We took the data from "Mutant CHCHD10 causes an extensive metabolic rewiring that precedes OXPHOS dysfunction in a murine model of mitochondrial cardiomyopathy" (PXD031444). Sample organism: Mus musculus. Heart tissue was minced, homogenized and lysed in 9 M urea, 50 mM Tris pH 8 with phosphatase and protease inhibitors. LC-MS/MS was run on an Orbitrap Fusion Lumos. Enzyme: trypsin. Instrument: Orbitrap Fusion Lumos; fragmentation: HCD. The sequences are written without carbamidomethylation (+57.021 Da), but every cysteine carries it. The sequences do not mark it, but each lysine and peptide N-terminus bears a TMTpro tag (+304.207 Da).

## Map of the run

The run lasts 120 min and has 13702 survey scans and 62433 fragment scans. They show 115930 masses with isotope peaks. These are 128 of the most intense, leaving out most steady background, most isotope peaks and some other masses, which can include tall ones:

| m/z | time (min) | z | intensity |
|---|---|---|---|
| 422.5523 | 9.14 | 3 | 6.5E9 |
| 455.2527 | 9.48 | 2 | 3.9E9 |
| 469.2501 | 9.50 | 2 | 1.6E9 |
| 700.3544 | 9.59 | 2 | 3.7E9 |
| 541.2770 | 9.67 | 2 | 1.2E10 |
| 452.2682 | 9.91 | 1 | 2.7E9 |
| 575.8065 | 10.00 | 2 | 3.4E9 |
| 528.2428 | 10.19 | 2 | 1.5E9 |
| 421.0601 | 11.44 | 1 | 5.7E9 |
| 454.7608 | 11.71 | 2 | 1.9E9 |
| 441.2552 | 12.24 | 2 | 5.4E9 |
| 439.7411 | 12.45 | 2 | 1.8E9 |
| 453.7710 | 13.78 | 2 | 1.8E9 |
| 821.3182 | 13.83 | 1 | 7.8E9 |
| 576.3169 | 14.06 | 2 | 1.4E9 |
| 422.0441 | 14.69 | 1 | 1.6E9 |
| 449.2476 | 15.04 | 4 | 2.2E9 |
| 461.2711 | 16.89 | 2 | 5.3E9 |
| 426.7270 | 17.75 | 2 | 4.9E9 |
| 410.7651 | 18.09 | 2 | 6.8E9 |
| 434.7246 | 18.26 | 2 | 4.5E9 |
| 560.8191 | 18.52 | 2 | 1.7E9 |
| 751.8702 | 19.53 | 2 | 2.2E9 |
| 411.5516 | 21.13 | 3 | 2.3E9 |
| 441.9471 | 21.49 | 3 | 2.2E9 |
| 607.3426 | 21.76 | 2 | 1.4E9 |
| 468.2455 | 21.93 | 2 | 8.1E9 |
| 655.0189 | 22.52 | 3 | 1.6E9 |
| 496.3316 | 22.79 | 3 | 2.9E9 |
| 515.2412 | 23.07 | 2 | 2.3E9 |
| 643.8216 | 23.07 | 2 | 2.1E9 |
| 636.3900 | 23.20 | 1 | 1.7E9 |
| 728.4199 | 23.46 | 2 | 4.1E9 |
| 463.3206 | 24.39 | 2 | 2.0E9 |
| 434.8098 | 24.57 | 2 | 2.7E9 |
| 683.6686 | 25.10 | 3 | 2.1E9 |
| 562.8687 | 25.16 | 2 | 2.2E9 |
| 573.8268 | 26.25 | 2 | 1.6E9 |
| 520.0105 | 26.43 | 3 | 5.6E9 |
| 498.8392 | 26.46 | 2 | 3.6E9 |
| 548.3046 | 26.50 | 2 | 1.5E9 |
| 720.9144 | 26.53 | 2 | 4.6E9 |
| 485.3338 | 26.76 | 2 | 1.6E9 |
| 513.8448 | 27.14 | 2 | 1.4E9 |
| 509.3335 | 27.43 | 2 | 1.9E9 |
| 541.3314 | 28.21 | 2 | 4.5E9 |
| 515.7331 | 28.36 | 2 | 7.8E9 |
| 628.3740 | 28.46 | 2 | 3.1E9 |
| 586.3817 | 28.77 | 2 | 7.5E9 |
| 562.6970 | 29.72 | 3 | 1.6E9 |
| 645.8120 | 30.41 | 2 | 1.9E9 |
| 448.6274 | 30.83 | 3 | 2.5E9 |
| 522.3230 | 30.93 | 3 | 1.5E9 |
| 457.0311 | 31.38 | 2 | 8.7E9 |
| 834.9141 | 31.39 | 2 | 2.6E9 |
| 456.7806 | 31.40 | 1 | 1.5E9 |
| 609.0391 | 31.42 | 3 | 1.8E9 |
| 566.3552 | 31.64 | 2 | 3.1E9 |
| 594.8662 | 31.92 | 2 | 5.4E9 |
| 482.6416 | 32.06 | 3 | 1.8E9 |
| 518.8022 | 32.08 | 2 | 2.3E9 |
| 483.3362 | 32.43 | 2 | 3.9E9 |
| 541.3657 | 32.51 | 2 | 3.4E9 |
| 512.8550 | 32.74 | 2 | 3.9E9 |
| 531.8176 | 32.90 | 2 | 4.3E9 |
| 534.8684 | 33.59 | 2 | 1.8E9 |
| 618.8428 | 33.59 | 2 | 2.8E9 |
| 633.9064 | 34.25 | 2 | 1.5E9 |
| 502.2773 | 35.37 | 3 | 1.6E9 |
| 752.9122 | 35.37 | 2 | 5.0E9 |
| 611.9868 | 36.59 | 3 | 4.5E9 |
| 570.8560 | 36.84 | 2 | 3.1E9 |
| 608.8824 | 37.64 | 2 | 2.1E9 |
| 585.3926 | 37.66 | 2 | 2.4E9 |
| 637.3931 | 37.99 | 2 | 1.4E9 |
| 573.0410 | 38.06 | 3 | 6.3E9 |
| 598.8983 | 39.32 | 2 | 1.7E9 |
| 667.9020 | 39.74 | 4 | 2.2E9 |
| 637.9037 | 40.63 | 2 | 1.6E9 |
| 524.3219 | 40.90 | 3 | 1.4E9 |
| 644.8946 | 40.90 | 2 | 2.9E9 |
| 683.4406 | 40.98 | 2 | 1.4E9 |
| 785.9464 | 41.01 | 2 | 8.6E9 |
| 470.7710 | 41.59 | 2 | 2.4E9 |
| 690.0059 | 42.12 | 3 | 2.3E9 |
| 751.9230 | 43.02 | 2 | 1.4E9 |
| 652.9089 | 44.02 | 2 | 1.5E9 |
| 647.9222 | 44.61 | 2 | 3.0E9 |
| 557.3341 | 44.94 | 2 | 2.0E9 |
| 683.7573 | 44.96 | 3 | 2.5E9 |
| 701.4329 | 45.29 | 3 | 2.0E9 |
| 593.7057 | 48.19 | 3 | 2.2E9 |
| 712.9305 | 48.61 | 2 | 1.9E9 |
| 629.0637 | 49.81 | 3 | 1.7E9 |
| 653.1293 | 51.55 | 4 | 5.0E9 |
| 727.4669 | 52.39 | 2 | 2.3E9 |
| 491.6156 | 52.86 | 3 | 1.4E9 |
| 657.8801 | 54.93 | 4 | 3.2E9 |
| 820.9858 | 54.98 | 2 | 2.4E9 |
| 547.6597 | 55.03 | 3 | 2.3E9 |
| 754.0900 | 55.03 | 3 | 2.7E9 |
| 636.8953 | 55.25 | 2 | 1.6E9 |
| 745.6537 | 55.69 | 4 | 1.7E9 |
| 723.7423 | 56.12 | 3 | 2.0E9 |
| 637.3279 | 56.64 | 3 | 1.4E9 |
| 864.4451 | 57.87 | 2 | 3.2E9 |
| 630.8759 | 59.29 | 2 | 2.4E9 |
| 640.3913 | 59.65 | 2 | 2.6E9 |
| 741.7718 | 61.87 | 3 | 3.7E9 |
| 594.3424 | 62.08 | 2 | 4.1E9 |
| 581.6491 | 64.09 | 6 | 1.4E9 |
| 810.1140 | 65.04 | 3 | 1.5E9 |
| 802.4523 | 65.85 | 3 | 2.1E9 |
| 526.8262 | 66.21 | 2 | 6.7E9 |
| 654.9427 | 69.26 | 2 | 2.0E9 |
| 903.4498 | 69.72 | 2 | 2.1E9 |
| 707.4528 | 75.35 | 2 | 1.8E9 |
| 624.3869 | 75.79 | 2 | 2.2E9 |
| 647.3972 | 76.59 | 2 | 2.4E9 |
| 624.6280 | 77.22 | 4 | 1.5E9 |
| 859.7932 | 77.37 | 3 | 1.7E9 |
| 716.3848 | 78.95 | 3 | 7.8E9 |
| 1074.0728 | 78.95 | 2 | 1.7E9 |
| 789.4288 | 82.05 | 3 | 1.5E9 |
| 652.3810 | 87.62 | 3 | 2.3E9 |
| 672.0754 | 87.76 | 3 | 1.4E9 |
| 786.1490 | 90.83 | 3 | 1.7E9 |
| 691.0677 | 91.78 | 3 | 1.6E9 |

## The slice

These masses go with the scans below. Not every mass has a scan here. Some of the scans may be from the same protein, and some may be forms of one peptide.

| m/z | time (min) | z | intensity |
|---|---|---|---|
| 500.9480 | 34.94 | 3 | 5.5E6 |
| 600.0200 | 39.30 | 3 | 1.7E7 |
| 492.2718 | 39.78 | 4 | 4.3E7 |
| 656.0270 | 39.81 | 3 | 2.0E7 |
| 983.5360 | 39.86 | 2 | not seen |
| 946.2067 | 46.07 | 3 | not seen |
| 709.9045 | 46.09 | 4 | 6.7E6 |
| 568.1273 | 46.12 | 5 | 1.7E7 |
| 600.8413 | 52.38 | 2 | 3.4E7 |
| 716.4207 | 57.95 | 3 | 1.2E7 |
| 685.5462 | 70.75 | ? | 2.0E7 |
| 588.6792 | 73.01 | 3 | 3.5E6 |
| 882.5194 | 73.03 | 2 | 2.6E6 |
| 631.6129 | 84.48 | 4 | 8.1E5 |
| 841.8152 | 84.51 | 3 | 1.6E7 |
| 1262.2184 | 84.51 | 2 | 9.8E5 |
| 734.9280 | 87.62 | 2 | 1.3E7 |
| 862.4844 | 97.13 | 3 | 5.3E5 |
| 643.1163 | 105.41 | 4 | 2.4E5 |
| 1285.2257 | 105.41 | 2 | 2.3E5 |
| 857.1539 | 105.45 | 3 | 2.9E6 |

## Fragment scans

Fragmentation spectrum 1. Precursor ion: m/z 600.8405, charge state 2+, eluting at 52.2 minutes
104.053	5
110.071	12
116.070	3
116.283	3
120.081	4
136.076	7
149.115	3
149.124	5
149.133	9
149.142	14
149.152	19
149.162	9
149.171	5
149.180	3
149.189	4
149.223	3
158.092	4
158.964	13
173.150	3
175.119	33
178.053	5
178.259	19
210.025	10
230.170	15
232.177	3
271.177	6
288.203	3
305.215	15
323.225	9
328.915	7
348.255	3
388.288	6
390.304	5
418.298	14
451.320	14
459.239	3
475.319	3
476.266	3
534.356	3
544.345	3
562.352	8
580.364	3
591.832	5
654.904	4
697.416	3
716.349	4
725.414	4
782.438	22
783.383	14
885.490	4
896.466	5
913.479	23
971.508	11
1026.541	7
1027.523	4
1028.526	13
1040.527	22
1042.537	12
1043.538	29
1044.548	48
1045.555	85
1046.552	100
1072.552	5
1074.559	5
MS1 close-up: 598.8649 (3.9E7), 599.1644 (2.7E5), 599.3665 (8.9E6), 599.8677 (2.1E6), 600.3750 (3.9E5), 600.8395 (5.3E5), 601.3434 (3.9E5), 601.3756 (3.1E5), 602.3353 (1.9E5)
Annotation:
175.119 → y(1)+
288.203 → y(2)+
476.266 → y(4)+
783.383 → y(7)+
418.298 → b(1)+
475.319 → b(2)+
562.352 → b(3)+
725.414 → b(4)+
782.438 → b(5)+
913.479 → b(6)+
158.092 → y(1)-NH3+
271.177 → y(2)-NH3+
459.239 → y(4)-NH3+
544.345 → b(3)-H2O+
390.304 → a(1)+
534.356 → a(3)+
697.416 → a(4)+
591.832 → precursor-H2O++
104.053 → imm M
136.076 → imm Y
305.215 → whole tag
Ranked matches:
1. LGSYGMIR	high
Protein: NADH-ubiquinone oxidoreductase chain 4 (Mtnd4, P03911)

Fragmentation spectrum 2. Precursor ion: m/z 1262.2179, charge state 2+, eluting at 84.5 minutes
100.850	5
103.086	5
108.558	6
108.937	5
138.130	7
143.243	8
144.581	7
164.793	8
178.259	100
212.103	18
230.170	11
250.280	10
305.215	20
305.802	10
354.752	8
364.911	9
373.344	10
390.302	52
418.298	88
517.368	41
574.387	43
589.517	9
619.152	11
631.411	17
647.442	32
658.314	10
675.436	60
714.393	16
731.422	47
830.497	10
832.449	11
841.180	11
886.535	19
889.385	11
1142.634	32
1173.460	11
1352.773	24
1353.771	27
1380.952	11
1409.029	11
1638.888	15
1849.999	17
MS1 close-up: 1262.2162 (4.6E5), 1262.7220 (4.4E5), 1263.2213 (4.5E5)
Annotation:
731.422 → y(6)+
830.497 → y(7)+
1142.634 → y(10)+
1352.773 → y(12)+
418.298 → b(1)+
517.368 → b(2)+
574.387 → b(3)+
675.436 → b(4)+
886.535 → b(6)+
714.393 → y(6)-NH3+
390.302 → a(1)+
647.442 → a(4)+
212.103 → internal PN
305.215 → whole tag
1353.771 → y(12)+ isotope
Ranked matches:
1. LVGTPNPSTPLPNTVPQFIAR	fairly high
Protein: RNA-binding protein with multiple splicing (Rbpms, Q9WVB0)

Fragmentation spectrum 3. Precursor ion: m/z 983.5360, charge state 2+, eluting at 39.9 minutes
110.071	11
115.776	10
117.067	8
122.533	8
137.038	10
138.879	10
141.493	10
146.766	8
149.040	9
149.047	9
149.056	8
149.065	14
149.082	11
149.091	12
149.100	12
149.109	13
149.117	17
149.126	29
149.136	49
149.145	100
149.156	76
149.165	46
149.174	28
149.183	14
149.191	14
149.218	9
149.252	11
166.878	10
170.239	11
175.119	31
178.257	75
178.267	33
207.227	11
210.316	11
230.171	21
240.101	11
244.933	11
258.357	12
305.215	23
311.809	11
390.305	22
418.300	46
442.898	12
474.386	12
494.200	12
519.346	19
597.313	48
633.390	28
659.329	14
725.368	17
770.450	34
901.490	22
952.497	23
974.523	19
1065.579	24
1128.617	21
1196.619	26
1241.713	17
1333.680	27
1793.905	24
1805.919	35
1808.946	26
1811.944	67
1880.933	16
Annotation:
175.119 → y(1)+
597.313 → y(5)+
725.368 → y(6)+
952.497 → y(8)+
1065.579 → y(9)+
1196.619 → y(10)+
1333.680 → y(11)+
418.300 → b(1)+
519.346 → b(2)+
633.390 → b(3)+
770.450 → b(4)+
901.490 → b(5)+
1128.617 → b(7)+
1241.713 → b(8)+
390.305 → a(1)+
974.523 → precursor-H2O++
110.071 → imm H
305.215 → whole tag
Ranked matches:
1. LTNHMINLQPSHTR	high
Protein: NADH-ubiquinone oxidoreductase chain 4 (Mtnd4, P03911)

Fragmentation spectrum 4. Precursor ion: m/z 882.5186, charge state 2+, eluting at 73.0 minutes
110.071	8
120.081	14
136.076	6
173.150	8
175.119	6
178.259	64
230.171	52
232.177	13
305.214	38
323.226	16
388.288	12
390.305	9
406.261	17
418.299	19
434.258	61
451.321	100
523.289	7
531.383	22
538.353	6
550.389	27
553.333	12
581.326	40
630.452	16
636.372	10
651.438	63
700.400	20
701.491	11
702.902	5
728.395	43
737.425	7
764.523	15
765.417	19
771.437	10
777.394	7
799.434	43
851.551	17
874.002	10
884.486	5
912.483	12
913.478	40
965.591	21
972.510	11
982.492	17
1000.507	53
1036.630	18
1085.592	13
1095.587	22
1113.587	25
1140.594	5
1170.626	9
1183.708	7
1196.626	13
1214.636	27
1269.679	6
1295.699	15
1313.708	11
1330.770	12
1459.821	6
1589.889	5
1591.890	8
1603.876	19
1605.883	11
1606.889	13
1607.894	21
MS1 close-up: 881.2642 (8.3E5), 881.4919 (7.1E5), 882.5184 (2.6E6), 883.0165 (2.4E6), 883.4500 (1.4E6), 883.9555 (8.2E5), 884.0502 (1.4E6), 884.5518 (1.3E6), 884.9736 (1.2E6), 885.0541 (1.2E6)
Annotation:
451.321 → y(1)+
550.389 → y(2)+
651.438 → y(3)+
764.523 → y(4)+
851.551 → y(5)+
965.591 → y(6)+
1036.630 → y(7)+
1183.708 → y(8)+
1330.770 → y(9)+
434.258 → b(1)+
581.326 → b(2)+
728.395 → b(3)+
799.434 → b(4)+
913.478 → b(5)+
1000.507 → b(6)+
1113.587 → b(7)+
1214.636 → b(8)+
1313.708 → b(9)+
982.492 → b(6)-H2O+
1095.587 → b(7)-H2O+
1196.626 → b(8)-H2O+
1295.699 → b(9)-H2O+
406.261 → a(1)+
553.333 → a(2)+
700.400 → a(3)+
771.437 → a(4)+
972.510 → a(6)+
1085.592 → a(7)+
874.002 → precursor-NH3++
120.081 → imm F
305.214 → whole tag
Ranked matches:
1. EFFANSITVK	high
Protein: DnaJ homolog subfamily C member 28 (Dnajc28, Q8VCE1)

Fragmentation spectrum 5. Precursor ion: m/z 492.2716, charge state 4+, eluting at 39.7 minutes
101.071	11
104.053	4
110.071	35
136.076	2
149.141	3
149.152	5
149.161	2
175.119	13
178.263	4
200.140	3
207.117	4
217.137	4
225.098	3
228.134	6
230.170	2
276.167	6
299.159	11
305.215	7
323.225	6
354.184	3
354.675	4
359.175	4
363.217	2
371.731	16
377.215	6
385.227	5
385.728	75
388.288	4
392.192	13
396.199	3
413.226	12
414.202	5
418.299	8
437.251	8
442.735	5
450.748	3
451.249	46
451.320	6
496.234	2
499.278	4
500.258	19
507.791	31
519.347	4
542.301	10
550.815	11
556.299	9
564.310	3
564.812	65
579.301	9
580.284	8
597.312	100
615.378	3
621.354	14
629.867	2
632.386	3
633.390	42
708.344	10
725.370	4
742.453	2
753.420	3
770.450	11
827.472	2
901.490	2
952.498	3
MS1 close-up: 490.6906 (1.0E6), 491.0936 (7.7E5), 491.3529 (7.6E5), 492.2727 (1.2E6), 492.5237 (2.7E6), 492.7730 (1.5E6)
Same neutral mass as scan 3, at another charge and at about the same time. Shared peaks include that scan's b(2)+, b(3)+, b(4)+, b(5)+, y(1)+, y(5)+, y(6)+ and y(8)+.
Annotation:
175.119 → y(1)+
276.167 → y(2)+
413.226 → y(3)+
207.117 → y(3)++
500.258 → y(4)+
597.312 → y(5)+
299.159 → y(5)++
725.370 → y(6)+
952.498 → y(8)+
418.299 → b(1)+
519.347 → b(2)+
633.390 → b(3)+
770.450 → b(4)+
385.728 → b(4)++
901.490 → b(5)+
451.249 → b(5)++
507.791 → b(6)++
564.812 → b(7)++
621.354 → b(8)++
564.310 → b(12)+++
396.199 → y(3)-NH3+
579.301 → y(5)-H2O+
580.284 → y(5)-NH3+
708.344 → y(6)-NH3+
354.184 → y(6)-H2O++
354.675 → y(6)-NH3++
615.378 → b(3)-H2O+
753.420 → b(4)-NH3+
377.215 → b(4)-NH3++
442.735 → b(5)-NH3++
499.278 → b(6)-NH3++
556.299 → b(7)-NH3++
742.453 → a(4)+
200.140 → internal IN-CO
225.098 → internal SH
228.134 → internal IN
359.175 → internal MIN
496.234 → internal NHMI
101.071 → imm Q
104.053 → imm M
110.071 → imm H
305.215 → whole tag
Ranked matches:
1. LTNHMINLQPSHTR	high
Protein: NADH-ubiquinone oxidoreductase chain 4 (Mtnd4, P03911)

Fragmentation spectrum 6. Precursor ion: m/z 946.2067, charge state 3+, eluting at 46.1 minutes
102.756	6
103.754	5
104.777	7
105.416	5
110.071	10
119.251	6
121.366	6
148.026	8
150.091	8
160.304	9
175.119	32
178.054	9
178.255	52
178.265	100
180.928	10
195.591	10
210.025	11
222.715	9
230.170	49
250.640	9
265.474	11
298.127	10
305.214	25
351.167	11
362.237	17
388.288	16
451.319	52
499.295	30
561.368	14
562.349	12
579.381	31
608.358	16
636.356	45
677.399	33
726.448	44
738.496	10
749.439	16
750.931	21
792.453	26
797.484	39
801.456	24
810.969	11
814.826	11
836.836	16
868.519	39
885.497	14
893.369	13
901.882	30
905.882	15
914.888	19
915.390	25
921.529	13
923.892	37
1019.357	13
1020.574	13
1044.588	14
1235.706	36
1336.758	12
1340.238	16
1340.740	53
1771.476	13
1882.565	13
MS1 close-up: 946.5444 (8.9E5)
Annotation:
451.319 → y(1)+
579.381 → y(2)+
726.448 → y(3)+
797.484 → y(4)+
868.519 → y(5)+
1235.706 → y(9)+
1336.758 → y(10)+
1044.588 → y(14)++
362.237 → b(1)+
499.295 → b(2)+
636.356 → b(3)+
749.439 → b(4)+
677.399 → b(7)++
750.931 → b(8)++
801.456 → b(9)++
885.497 → b(11)++
1020.574 → b(14)++
561.368 → y(2)-H2O+
562.349 → y(2)-NH3+
792.453 → b(9)-H2O++
608.358 → a(3)+
110.071 → imm H
305.214 → whole tag
Ranked matches:
1. GHHLGKDFTPAAQAAFQK	high
Protein: Hemoglobin subunit beta-1 (Hbb-b1, P02088) (or a close relative)

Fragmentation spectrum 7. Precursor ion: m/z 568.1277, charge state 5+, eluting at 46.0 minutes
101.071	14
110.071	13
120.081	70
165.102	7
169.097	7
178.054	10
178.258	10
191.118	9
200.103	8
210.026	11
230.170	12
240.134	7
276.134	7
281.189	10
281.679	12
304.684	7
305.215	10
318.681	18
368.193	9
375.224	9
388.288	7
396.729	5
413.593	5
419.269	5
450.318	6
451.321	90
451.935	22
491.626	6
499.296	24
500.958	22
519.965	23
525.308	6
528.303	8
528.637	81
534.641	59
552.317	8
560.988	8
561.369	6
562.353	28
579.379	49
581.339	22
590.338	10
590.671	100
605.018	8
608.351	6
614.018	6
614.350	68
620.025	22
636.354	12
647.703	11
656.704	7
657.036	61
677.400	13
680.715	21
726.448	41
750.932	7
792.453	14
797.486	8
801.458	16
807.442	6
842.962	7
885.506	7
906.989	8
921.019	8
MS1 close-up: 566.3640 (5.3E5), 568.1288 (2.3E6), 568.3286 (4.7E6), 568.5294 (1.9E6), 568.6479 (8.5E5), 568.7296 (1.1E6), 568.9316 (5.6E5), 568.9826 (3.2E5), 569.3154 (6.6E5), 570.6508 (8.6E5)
The same neutral mass as scan 6, in a different charge state and at about the same time. The peaks in common include scan 6's b(7)++, b(8)++, b(9)++, b(11)++, y(1)+, y(2)+, y(3)+ and y(4)+.
Annotation:
451.321 → y(1)+
579.379 → y(2)+
726.448 → y(3)+
797.486 → y(4)+
499.296 → b(2)+
636.354 → b(3)+
318.681 → b(3)++
375.224 → b(4)++
413.593 → b(6)+++
677.400 → b(7)++
451.935 → b(7)+++
750.932 → b(8)++
500.958 → b(8)+++
801.458 → b(9)++
534.641 → b(9)+++
885.506 → b(11)++
590.671 → b(11)+++
921.019 → b(12)++
614.350 → b(12)+++
657.036 → b(13)+++
680.715 → b(14)+++
561.369 → y(2)-H2O+
562.353 → y(2)-NH3+
281.679 → y(2)-NH3++
792.453 → b(9)-H2O++
169.097 → internal PA
200.103 → internal AQ
240.134 → internal PAA
276.134 → internal FQ
368.193 → internal PAAQ
101.071 → imm Q
110.071 → imm H
120.081 → imm F
305.215 → whole tag
Ranked matches:
1. GHHLGKDFTPAAQAAFQK	high
Protein: Hemoglobin subunit beta-1 (Hbb-b1, P02088) (or a close relative)

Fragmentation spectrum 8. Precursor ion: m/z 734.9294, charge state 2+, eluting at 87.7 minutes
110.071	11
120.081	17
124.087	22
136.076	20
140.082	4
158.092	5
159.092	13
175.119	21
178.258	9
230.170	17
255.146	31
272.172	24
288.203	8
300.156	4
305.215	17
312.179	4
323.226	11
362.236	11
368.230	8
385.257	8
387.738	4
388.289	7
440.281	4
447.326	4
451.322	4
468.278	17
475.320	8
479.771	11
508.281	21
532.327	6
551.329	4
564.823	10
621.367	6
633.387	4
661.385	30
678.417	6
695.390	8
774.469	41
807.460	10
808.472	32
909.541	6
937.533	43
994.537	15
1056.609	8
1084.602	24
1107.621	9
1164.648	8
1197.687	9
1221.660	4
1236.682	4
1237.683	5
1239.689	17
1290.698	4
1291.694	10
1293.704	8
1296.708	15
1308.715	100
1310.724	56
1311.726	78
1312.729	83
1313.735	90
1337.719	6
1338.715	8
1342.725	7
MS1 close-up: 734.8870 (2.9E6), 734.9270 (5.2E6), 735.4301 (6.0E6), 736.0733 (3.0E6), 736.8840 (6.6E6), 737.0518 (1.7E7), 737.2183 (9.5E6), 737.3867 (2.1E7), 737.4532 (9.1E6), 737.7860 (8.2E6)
Annotation:
175.119 → y(1)+
272.172 → y(2)+
385.257 → y(3)+
532.327 → y(4)+
695.390 → y(5)+
808.472 → y(6)+
994.537 → y(8)+
1107.621 → y(9)+
362.236 → b(1)+
475.320 → b(2)+
661.385 → b(4)+
774.469 → b(5)+
937.533 → b(6)+
1084.602 → b(7)+
1197.687 → b(8)+
158.092 → y(1)-NH3+
255.146 → y(2)-NH3+
368.230 → y(3)-NH3+
447.326 → a(2)+
633.387 → a(4)+
909.541 → a(6)+
1056.609 → a(7)+
300.156 → internal LGE
120.081 → imm F
136.076 → imm Y
305.215 → whole tag
Ranked matches:
1. GLGELYFLPR	high
Protein: Methionine--tRNA ligase, mitochondrial (Mars2, Q499X9)

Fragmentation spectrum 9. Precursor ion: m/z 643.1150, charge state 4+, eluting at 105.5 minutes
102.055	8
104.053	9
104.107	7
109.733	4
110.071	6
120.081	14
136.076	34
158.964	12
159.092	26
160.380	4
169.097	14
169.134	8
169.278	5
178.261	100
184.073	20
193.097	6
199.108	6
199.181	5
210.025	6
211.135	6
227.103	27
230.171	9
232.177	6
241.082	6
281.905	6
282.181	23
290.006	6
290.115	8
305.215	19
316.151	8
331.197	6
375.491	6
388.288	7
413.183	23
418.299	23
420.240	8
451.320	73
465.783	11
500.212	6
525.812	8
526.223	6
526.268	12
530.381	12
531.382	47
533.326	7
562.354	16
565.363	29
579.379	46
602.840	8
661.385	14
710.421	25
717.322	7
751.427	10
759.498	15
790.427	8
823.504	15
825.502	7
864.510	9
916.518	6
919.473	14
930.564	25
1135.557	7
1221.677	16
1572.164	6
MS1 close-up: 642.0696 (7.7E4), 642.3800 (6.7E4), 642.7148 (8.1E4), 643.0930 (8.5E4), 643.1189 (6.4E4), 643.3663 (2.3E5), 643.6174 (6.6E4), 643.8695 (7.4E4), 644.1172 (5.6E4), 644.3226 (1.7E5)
Annotation:
451.320 → y(1)+
579.379 → y(2)+
710.421 → y(3)+
823.504 → y(4)+
418.299 → b(1)+
531.382 → b(2)+
759.498 → b(4)+
930.564 → b(6)+
1221.677 → b(8)+
562.354 → y(2)-NH3+
413.183 → internal PEW
526.268 → internal PEWI
102.055 → imm E
104.053 → imm M
136.076 → imm Y
159.092 → imm W
305.215 → whole tag
Ranked matches:
1. ILIDNGYQPEWILMQK	high
Protein: DnaJ homolog subfamily C member 28 (Dnajc28, Q8VCE1)

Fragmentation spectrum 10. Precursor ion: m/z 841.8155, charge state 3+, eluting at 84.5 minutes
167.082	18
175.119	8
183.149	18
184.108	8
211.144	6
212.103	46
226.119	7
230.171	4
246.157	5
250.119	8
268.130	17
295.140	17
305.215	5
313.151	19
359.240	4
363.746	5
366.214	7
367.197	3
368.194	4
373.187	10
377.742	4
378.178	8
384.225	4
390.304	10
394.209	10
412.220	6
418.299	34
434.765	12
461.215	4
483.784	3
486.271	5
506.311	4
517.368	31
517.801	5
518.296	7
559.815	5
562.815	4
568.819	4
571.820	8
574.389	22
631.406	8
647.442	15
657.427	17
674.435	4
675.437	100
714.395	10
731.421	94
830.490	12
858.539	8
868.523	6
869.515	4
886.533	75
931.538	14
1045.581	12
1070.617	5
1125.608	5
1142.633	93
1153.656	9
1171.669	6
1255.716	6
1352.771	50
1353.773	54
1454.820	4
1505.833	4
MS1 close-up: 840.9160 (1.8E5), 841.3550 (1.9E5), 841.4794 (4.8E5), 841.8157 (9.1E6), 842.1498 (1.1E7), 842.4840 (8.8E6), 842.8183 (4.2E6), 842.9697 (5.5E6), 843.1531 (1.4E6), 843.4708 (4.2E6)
The same neutral mass as scan 2, in a different charge state and at about the same time. Shared peaks include scan 2's b(2)+, b(3)+, b(4)+, b(6)+, y(6)+, y(7)+, y(10)+ and y(12)+.
Annotation:
175.119 → y(1)+
246.157 → y(2)+
359.240 → y(3)+
506.311 → y(4)+
731.421 → y(6)+
366.214 → y(6)++
830.490 → y(7)+
931.538 → y(8)+
1045.581 → y(9)+
1142.633 → y(10)+
571.820 → y(10)++
1255.716 → y(11)+
1352.771 → y(12)+
418.299 → b(1)+
517.368 → b(2)+
574.389 → b(3)+
675.437 → b(4)+
886.533 → b(6)+
1070.617 → b(8)+
1171.669 → b(9)+
714.395 → y(6)-NH3+
1125.608 → y(10)-NH3+
562.815 → y(10)-H2O++
657.427 → b(4)-H2O+
868.523 → b(6)-H2O+
1153.656 → b(9)-H2O+
390.304 → a(1)+
647.442 → a(4)+
858.539 → a(6)+
183.149 → internal PL-CO
184.108 → internal PN-CO
211.144 → internal PL
212.103 → internal PN
226.119 → internal PQ
295.140 → internal TPN-H2O
313.151 → internal TPN
373.187 → internal PQF
412.220 → internal PNTV
486.271 → internal PQFI
305.215 → whole tag
1353.773 → y(12)+ isotope
Ranked matches:
1. LVGTPNPSTPLPNTVPQFIAR	high
Protein: RNA-binding protein with multiple splicing (Rbpms, Q9WVB0)

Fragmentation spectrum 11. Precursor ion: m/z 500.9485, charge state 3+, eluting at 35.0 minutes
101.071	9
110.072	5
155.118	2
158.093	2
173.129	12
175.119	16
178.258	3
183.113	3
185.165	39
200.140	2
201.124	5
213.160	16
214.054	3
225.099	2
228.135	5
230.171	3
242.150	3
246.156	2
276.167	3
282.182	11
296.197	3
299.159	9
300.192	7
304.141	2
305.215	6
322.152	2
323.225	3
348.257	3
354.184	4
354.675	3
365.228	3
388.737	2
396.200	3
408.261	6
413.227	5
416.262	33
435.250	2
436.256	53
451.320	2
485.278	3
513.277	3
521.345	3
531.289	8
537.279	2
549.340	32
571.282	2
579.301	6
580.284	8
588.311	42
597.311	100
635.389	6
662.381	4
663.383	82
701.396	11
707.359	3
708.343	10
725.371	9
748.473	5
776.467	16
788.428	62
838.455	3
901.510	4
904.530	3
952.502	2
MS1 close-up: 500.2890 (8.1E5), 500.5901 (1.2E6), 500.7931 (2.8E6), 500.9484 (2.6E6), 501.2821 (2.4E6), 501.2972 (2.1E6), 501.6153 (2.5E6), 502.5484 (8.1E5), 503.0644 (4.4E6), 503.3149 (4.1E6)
Against scan 5, this peptide measures about 465.23 Da lighter. The peaks in common include that scan's y(1)+, y(2)+, y(3)+, y(5)+, y(5)++, y(6)+ and y(8)+. Moved by the same mass: scan 5's b(5)+ to 436.256 (b(1)+ here).
Annotation:
175.119 → y(1)+
276.167 → y(2)+
413.227 → y(3)+
597.311 → y(5)+
299.159 → y(5)++
725.371 → y(6)+
838.455 → y(7)+
952.502 → y(8)+
436.256 → b(1)+
549.340 → b(2)+
663.383 → b(3)+
776.467 → b(4)+
904.530 → b(5)+
158.093 → y(1)-NH3+
396.200 → y(3)-NH3+
579.301 → y(5)-H2O+
580.284 → y(5)-NH3+
707.359 → y(6)-H2O+
708.343 → y(6)-NH3+
354.184 → y(6)-H2O++
354.675 → y(6)-NH3++
408.261 → a(1)+
521.345 → a(2)+
635.389 → a(3)+
748.473 → a(4)+
200.140 → internal IN-CO
225.099 → internal SH
228.135 → internal IN
242.150 → internal LQ
304.141 → internal PSH-H2O
322.152 → internal PSH
101.071 → imm Q
110.072 → imm H
305.215 → whole tag
Ranked matches:
1. MINLQPSHTR	high
Protein: NADH-ubiquinone oxidoreductase chain 4 (Mtnd4, P03911)

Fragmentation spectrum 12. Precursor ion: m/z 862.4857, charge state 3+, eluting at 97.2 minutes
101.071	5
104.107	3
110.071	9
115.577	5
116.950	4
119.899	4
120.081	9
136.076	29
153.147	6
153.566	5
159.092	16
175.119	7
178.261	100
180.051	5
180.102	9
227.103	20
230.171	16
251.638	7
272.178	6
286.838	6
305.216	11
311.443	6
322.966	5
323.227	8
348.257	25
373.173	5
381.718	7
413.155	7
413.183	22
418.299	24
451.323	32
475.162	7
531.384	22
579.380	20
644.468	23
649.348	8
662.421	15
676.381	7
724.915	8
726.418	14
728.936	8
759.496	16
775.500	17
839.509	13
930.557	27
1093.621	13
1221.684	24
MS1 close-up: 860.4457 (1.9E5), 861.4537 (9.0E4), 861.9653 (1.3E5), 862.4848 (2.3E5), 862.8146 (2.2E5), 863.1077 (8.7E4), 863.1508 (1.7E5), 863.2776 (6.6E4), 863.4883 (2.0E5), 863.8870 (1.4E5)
Against scan 9, this peptide measures about 16.00 Da heavier. Recurring here: that scan's b(1)+, b(2)+, b(4)+, b(6)+, b(8)+, y(1)+ and y(2)+. Shifted by that mass: scan 9's y(3)+ to 726.418.
Annotation:
451.323 → y(1)+
579.380 → y(2)+
726.418 → y(3)+
418.299 → b(1)+
531.384 → b(2)+
644.468 → b(3)+
759.496 → b(4)+
930.557 → b(6)+
1093.621 → b(7)+
1221.684 → b(8)+
662.421 → y(3)-CH4SO+
775.500 → y(4)-CH4SO+
227.103 → internal PE
413.183 → internal PEW
101.071 → imm Q
136.076 → imm Y
159.092 → imm W
305.216 → whole tag
Ranked matches:
1. ILIDNGYQPEWILM[Oxidation]QK	high
Protein: DnaJ homolog subfamily C member 28 (Dnajc28, Q8VCE1)

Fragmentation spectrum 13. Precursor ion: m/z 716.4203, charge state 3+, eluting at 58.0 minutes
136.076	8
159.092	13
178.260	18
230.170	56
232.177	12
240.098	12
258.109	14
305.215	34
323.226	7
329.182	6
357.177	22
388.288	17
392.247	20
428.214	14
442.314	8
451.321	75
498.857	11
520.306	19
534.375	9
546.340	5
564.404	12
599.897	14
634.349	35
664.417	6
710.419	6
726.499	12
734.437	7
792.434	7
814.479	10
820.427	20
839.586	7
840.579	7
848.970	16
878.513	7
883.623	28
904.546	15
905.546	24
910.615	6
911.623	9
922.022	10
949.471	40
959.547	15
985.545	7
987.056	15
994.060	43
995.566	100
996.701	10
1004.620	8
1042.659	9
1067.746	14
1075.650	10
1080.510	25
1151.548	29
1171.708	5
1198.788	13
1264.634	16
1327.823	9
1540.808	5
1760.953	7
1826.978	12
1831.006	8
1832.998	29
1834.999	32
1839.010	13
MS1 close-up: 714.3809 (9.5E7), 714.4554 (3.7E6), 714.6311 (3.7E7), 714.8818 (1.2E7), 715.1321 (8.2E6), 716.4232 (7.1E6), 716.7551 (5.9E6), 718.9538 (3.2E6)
Annotation:
451.321 → y(1)+
883.623 → y(2)+
442.314 → y(2)++
996.701 → y(3)+
498.857 → y(3)++
1067.746 → y(4)+
534.375 → y(4)++
1198.788 → y(5)+
599.897 → y(5)++
1327.823 → y(6)+
664.417 → y(6)++
814.479 → y(8)++
878.513 → y(9)++
392.247 → b(1)+
520.306 → b(2)+
634.349 → b(3)+
820.427 → b(4)+
949.471 → b(5)+
1080.510 → b(6)+
1151.548 → b(7)+
1264.634 → b(8)+
848.970 → b(9)++
792.434 → a(4)+
710.419 → precursor-H2O+++
159.092 → imm W
305.215 → whole tag
Ranked matches:
1. SQNWEMAIKK	high
Protein: Peptidyl-prolyl cis-trans isomerase D (Ppid, Q9CR16)

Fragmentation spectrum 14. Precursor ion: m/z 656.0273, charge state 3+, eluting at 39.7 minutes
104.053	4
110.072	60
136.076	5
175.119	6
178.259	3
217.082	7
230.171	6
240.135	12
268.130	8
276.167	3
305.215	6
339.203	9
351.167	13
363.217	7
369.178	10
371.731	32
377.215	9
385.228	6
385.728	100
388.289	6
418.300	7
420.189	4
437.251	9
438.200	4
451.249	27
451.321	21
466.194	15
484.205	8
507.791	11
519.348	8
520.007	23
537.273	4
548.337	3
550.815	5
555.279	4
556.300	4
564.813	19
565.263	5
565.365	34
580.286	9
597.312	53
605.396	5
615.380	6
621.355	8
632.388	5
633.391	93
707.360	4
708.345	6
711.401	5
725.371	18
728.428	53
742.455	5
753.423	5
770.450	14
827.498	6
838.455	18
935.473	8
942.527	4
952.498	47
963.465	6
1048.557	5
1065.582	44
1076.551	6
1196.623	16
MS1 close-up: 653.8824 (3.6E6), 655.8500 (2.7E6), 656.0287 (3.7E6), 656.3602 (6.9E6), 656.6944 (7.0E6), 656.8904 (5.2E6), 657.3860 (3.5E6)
Same neutral mass as scan 3, at another charge and at about the same time. The peaks in common include that scan's b(3)+, b(4)+, y(1)+, y(5)+, y(6)+, y(8)+, y(9)+ and y(10)+.
Annotation:
175.119 → y(1)+
276.167 → y(2)+
597.312 → y(5)+
725.371 → y(6)+
838.455 → y(7)+
952.498 → y(8)+
1065.582 → y(9)+
1196.623 → y(10)+
418.300 → b(1)+
519.348 → b(2)+
633.391 → b(3)+
770.450 → b(4)+
385.728 → b(4)++
451.249 → b(5)++
507.791 → b(6)++
564.813 → b(7)++
621.355 → b(8)++
580.286 → y(5)-NH3+
707.360 → y(6)-H2O+
708.345 → y(6)-NH3+
935.473 → y(8)-NH3+
1048.557 → y(9)-NH3+
615.380 → b(3)-H2O+
753.423 → b(4)-NH3+
377.215 → b(4)-NH3++
556.300 → b(7)-NH3++
605.396 → a(3)+
742.455 → a(4)+
339.203 → internal LQP
104.053 → imm M
110.072 → imm H
305.215 → whole tag
Ranked matches:
1. LTNHMINLQPSHTR	high
Protein: NADH-ubiquinone oxidoreductase chain 4 (Mtnd4, P03911)

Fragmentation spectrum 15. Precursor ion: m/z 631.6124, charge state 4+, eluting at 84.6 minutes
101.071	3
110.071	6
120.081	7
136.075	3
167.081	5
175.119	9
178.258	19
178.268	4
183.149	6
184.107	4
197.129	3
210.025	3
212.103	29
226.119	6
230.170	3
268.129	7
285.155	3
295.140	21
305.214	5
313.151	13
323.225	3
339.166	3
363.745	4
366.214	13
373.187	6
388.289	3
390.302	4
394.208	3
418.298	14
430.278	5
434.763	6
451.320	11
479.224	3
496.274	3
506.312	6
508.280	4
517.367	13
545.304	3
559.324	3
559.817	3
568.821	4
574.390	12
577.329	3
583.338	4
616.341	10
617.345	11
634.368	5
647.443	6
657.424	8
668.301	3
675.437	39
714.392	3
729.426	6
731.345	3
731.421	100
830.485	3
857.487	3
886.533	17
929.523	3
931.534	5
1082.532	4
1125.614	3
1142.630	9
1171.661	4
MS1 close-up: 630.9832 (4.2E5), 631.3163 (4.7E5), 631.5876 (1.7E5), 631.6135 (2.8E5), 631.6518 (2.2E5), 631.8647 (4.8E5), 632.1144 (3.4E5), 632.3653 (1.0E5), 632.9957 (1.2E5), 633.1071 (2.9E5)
Same neutral mass as scan 2, at another charge and at about the same time. Recurring here: scan 2's b(1)+, b(2)+, b(3)+, b(4)+, b(6)+, y(6)+, y(7)+ and y(10)+.
Annotation:
175.119 → y(1)+
506.312 → y(4)+
634.368 → y(5)+
731.421 → y(6)+
366.214 → y(6)++
830.485 → y(7)+
931.534 → y(8)+
1142.630 → y(10)+
418.298 → b(1)+
517.367 → b(2)+
574.390 → b(3)+
675.437 → b(4)+
886.533 → b(6)+
1171.661 → b(9)+
617.345 → y(5)-NH3+
714.392 → y(6)-NH3+
1125.614 → y(10)-NH3+
657.424 → b(4)-H2O+
390.302 → a(1)+
647.443 → a(4)+
184.107 → internal PN-CO
197.129 → internal VP
212.103 → internal PN
226.119 → internal PQ
295.140 → internal TPN-H2O
313.151 → internal TPN
373.187 → internal PQF
496.274 → internal PSTPL
101.071 → imm Q
120.081 → imm F
305.214 → whole tag
Ranked matches:
1. LVGTPNPSTPLPNTVPQFIAR	high
Protein: RNA-binding protein with multiple splicing (Rbpms, Q9WVB0)

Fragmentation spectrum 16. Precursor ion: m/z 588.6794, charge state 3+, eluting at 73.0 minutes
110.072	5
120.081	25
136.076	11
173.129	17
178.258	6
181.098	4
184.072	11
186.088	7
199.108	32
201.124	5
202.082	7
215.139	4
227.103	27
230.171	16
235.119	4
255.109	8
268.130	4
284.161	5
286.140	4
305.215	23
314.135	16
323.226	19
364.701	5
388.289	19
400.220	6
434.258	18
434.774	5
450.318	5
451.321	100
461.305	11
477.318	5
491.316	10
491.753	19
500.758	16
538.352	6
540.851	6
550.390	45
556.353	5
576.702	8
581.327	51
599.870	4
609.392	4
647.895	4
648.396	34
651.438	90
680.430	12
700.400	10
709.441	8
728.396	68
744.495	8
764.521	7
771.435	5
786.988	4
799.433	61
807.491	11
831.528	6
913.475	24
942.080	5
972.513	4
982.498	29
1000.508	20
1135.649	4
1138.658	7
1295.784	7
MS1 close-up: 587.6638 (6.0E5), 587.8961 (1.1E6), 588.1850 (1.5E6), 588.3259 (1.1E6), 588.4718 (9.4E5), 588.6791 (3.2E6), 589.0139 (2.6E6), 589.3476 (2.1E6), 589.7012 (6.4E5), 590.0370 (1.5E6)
The same neutral mass as scan 4, in a different charge state and at about the same time. Recurring here: scan 4's b(3)+, b(4)+, b(5)+, b(6)+, y(1)+, y(2)+, y(3)+ and y(4)+.
Annotation:
451.321 → y(1)+
550.390 → y(2)+
651.438 → y(3)+
764.521 → y(4)+
434.258 → b(1)+
581.327 → b(2)+
728.396 → b(3)+
799.433 → b(4)+
913.475 → b(5)+
1000.508 → b(6)+
982.498 → b(6)-H2O+
700.400 → a(3)+
771.435 → a(4)+
972.513 → a(6)+
173.129 → internal SI-CO
184.072 → internal NS-H2O
186.088 → internal AN
201.124 → internal SI
202.082 → internal NS
215.139 → internal IT
120.081 → imm F
305.215 → whole tag
Ranked matches:
1. EFFANSITVK	high
Protein: DnaJ homolog subfamily C member 28 (Dnajc28, Q8VCE1)

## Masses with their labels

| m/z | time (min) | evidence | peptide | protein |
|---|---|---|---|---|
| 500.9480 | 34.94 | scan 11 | MINLQPSHTR | Mtnd4 |
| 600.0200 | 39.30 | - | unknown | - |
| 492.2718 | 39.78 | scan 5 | LTNHMINLQPSHTR | Mtnd4 |
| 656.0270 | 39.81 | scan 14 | LTNHMINLQPSHTR | Mtnd4 |
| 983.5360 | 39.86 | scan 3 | LTNHMINLQPSHTR | Mtnd4 |
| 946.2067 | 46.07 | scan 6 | GHHLGKDFTPAAQAAFQK | Hbb-b1 (or a close relative) |
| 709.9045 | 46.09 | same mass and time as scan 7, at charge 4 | GHHLGKDFTPAAQAAFQK | Hbb-b1 (or a close relative) |
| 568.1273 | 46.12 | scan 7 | GHHLGKDFTPAAQAAFQK | Hbb-b1 (or a close relative) |
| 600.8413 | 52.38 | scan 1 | LGSYGMIR | Mtnd4 |
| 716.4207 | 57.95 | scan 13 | SQNWEMAIKK | Ppid |
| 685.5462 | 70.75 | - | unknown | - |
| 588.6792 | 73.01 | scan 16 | EFFANSITVK | Dnajc28 |
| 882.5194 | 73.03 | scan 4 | EFFANSITVK | Dnajc28 |
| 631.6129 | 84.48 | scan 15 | LVGTPNPSTPLPNTVPQFIAR | Rbpms |
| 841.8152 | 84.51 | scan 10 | LVGTPNPSTPLPNTVPQFIAR | Rbpms |
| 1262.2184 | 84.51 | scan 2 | LVGTPNPSTPLPNTVPQFIAR | Rbpms |
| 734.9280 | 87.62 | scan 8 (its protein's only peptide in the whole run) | GLGELYFLPR | Mars2 (rests on one peptide) |
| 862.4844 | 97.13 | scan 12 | ILIDNGYQPEWILM[Oxidation]QK | Dnajc28 |
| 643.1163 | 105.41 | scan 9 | ILIDNGYQPEWILMQK | Dnajc28 |
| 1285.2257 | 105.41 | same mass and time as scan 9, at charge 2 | ILIDNGYQPEWILMQK | Dnajc28 |
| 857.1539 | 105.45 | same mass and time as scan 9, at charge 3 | ILIDNGYQPEWILMQK | Dnajc28 |

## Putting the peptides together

- Scans 1, 3, 5, 11 and 14: 3 peptides of NADH-ubiquinone oxidoreductase chain 4 (Mtnd4, P03911). These scans cover residues 238-245 and 419-432 of its 459 residues.
- Scans 4, 9, 12 and 16: 2 peptides of DnaJ homolog subfamily C member 28 (Dnajc28, Q8VCE1). These scans cover residues 177-186 and 246-261 of its 385 residues.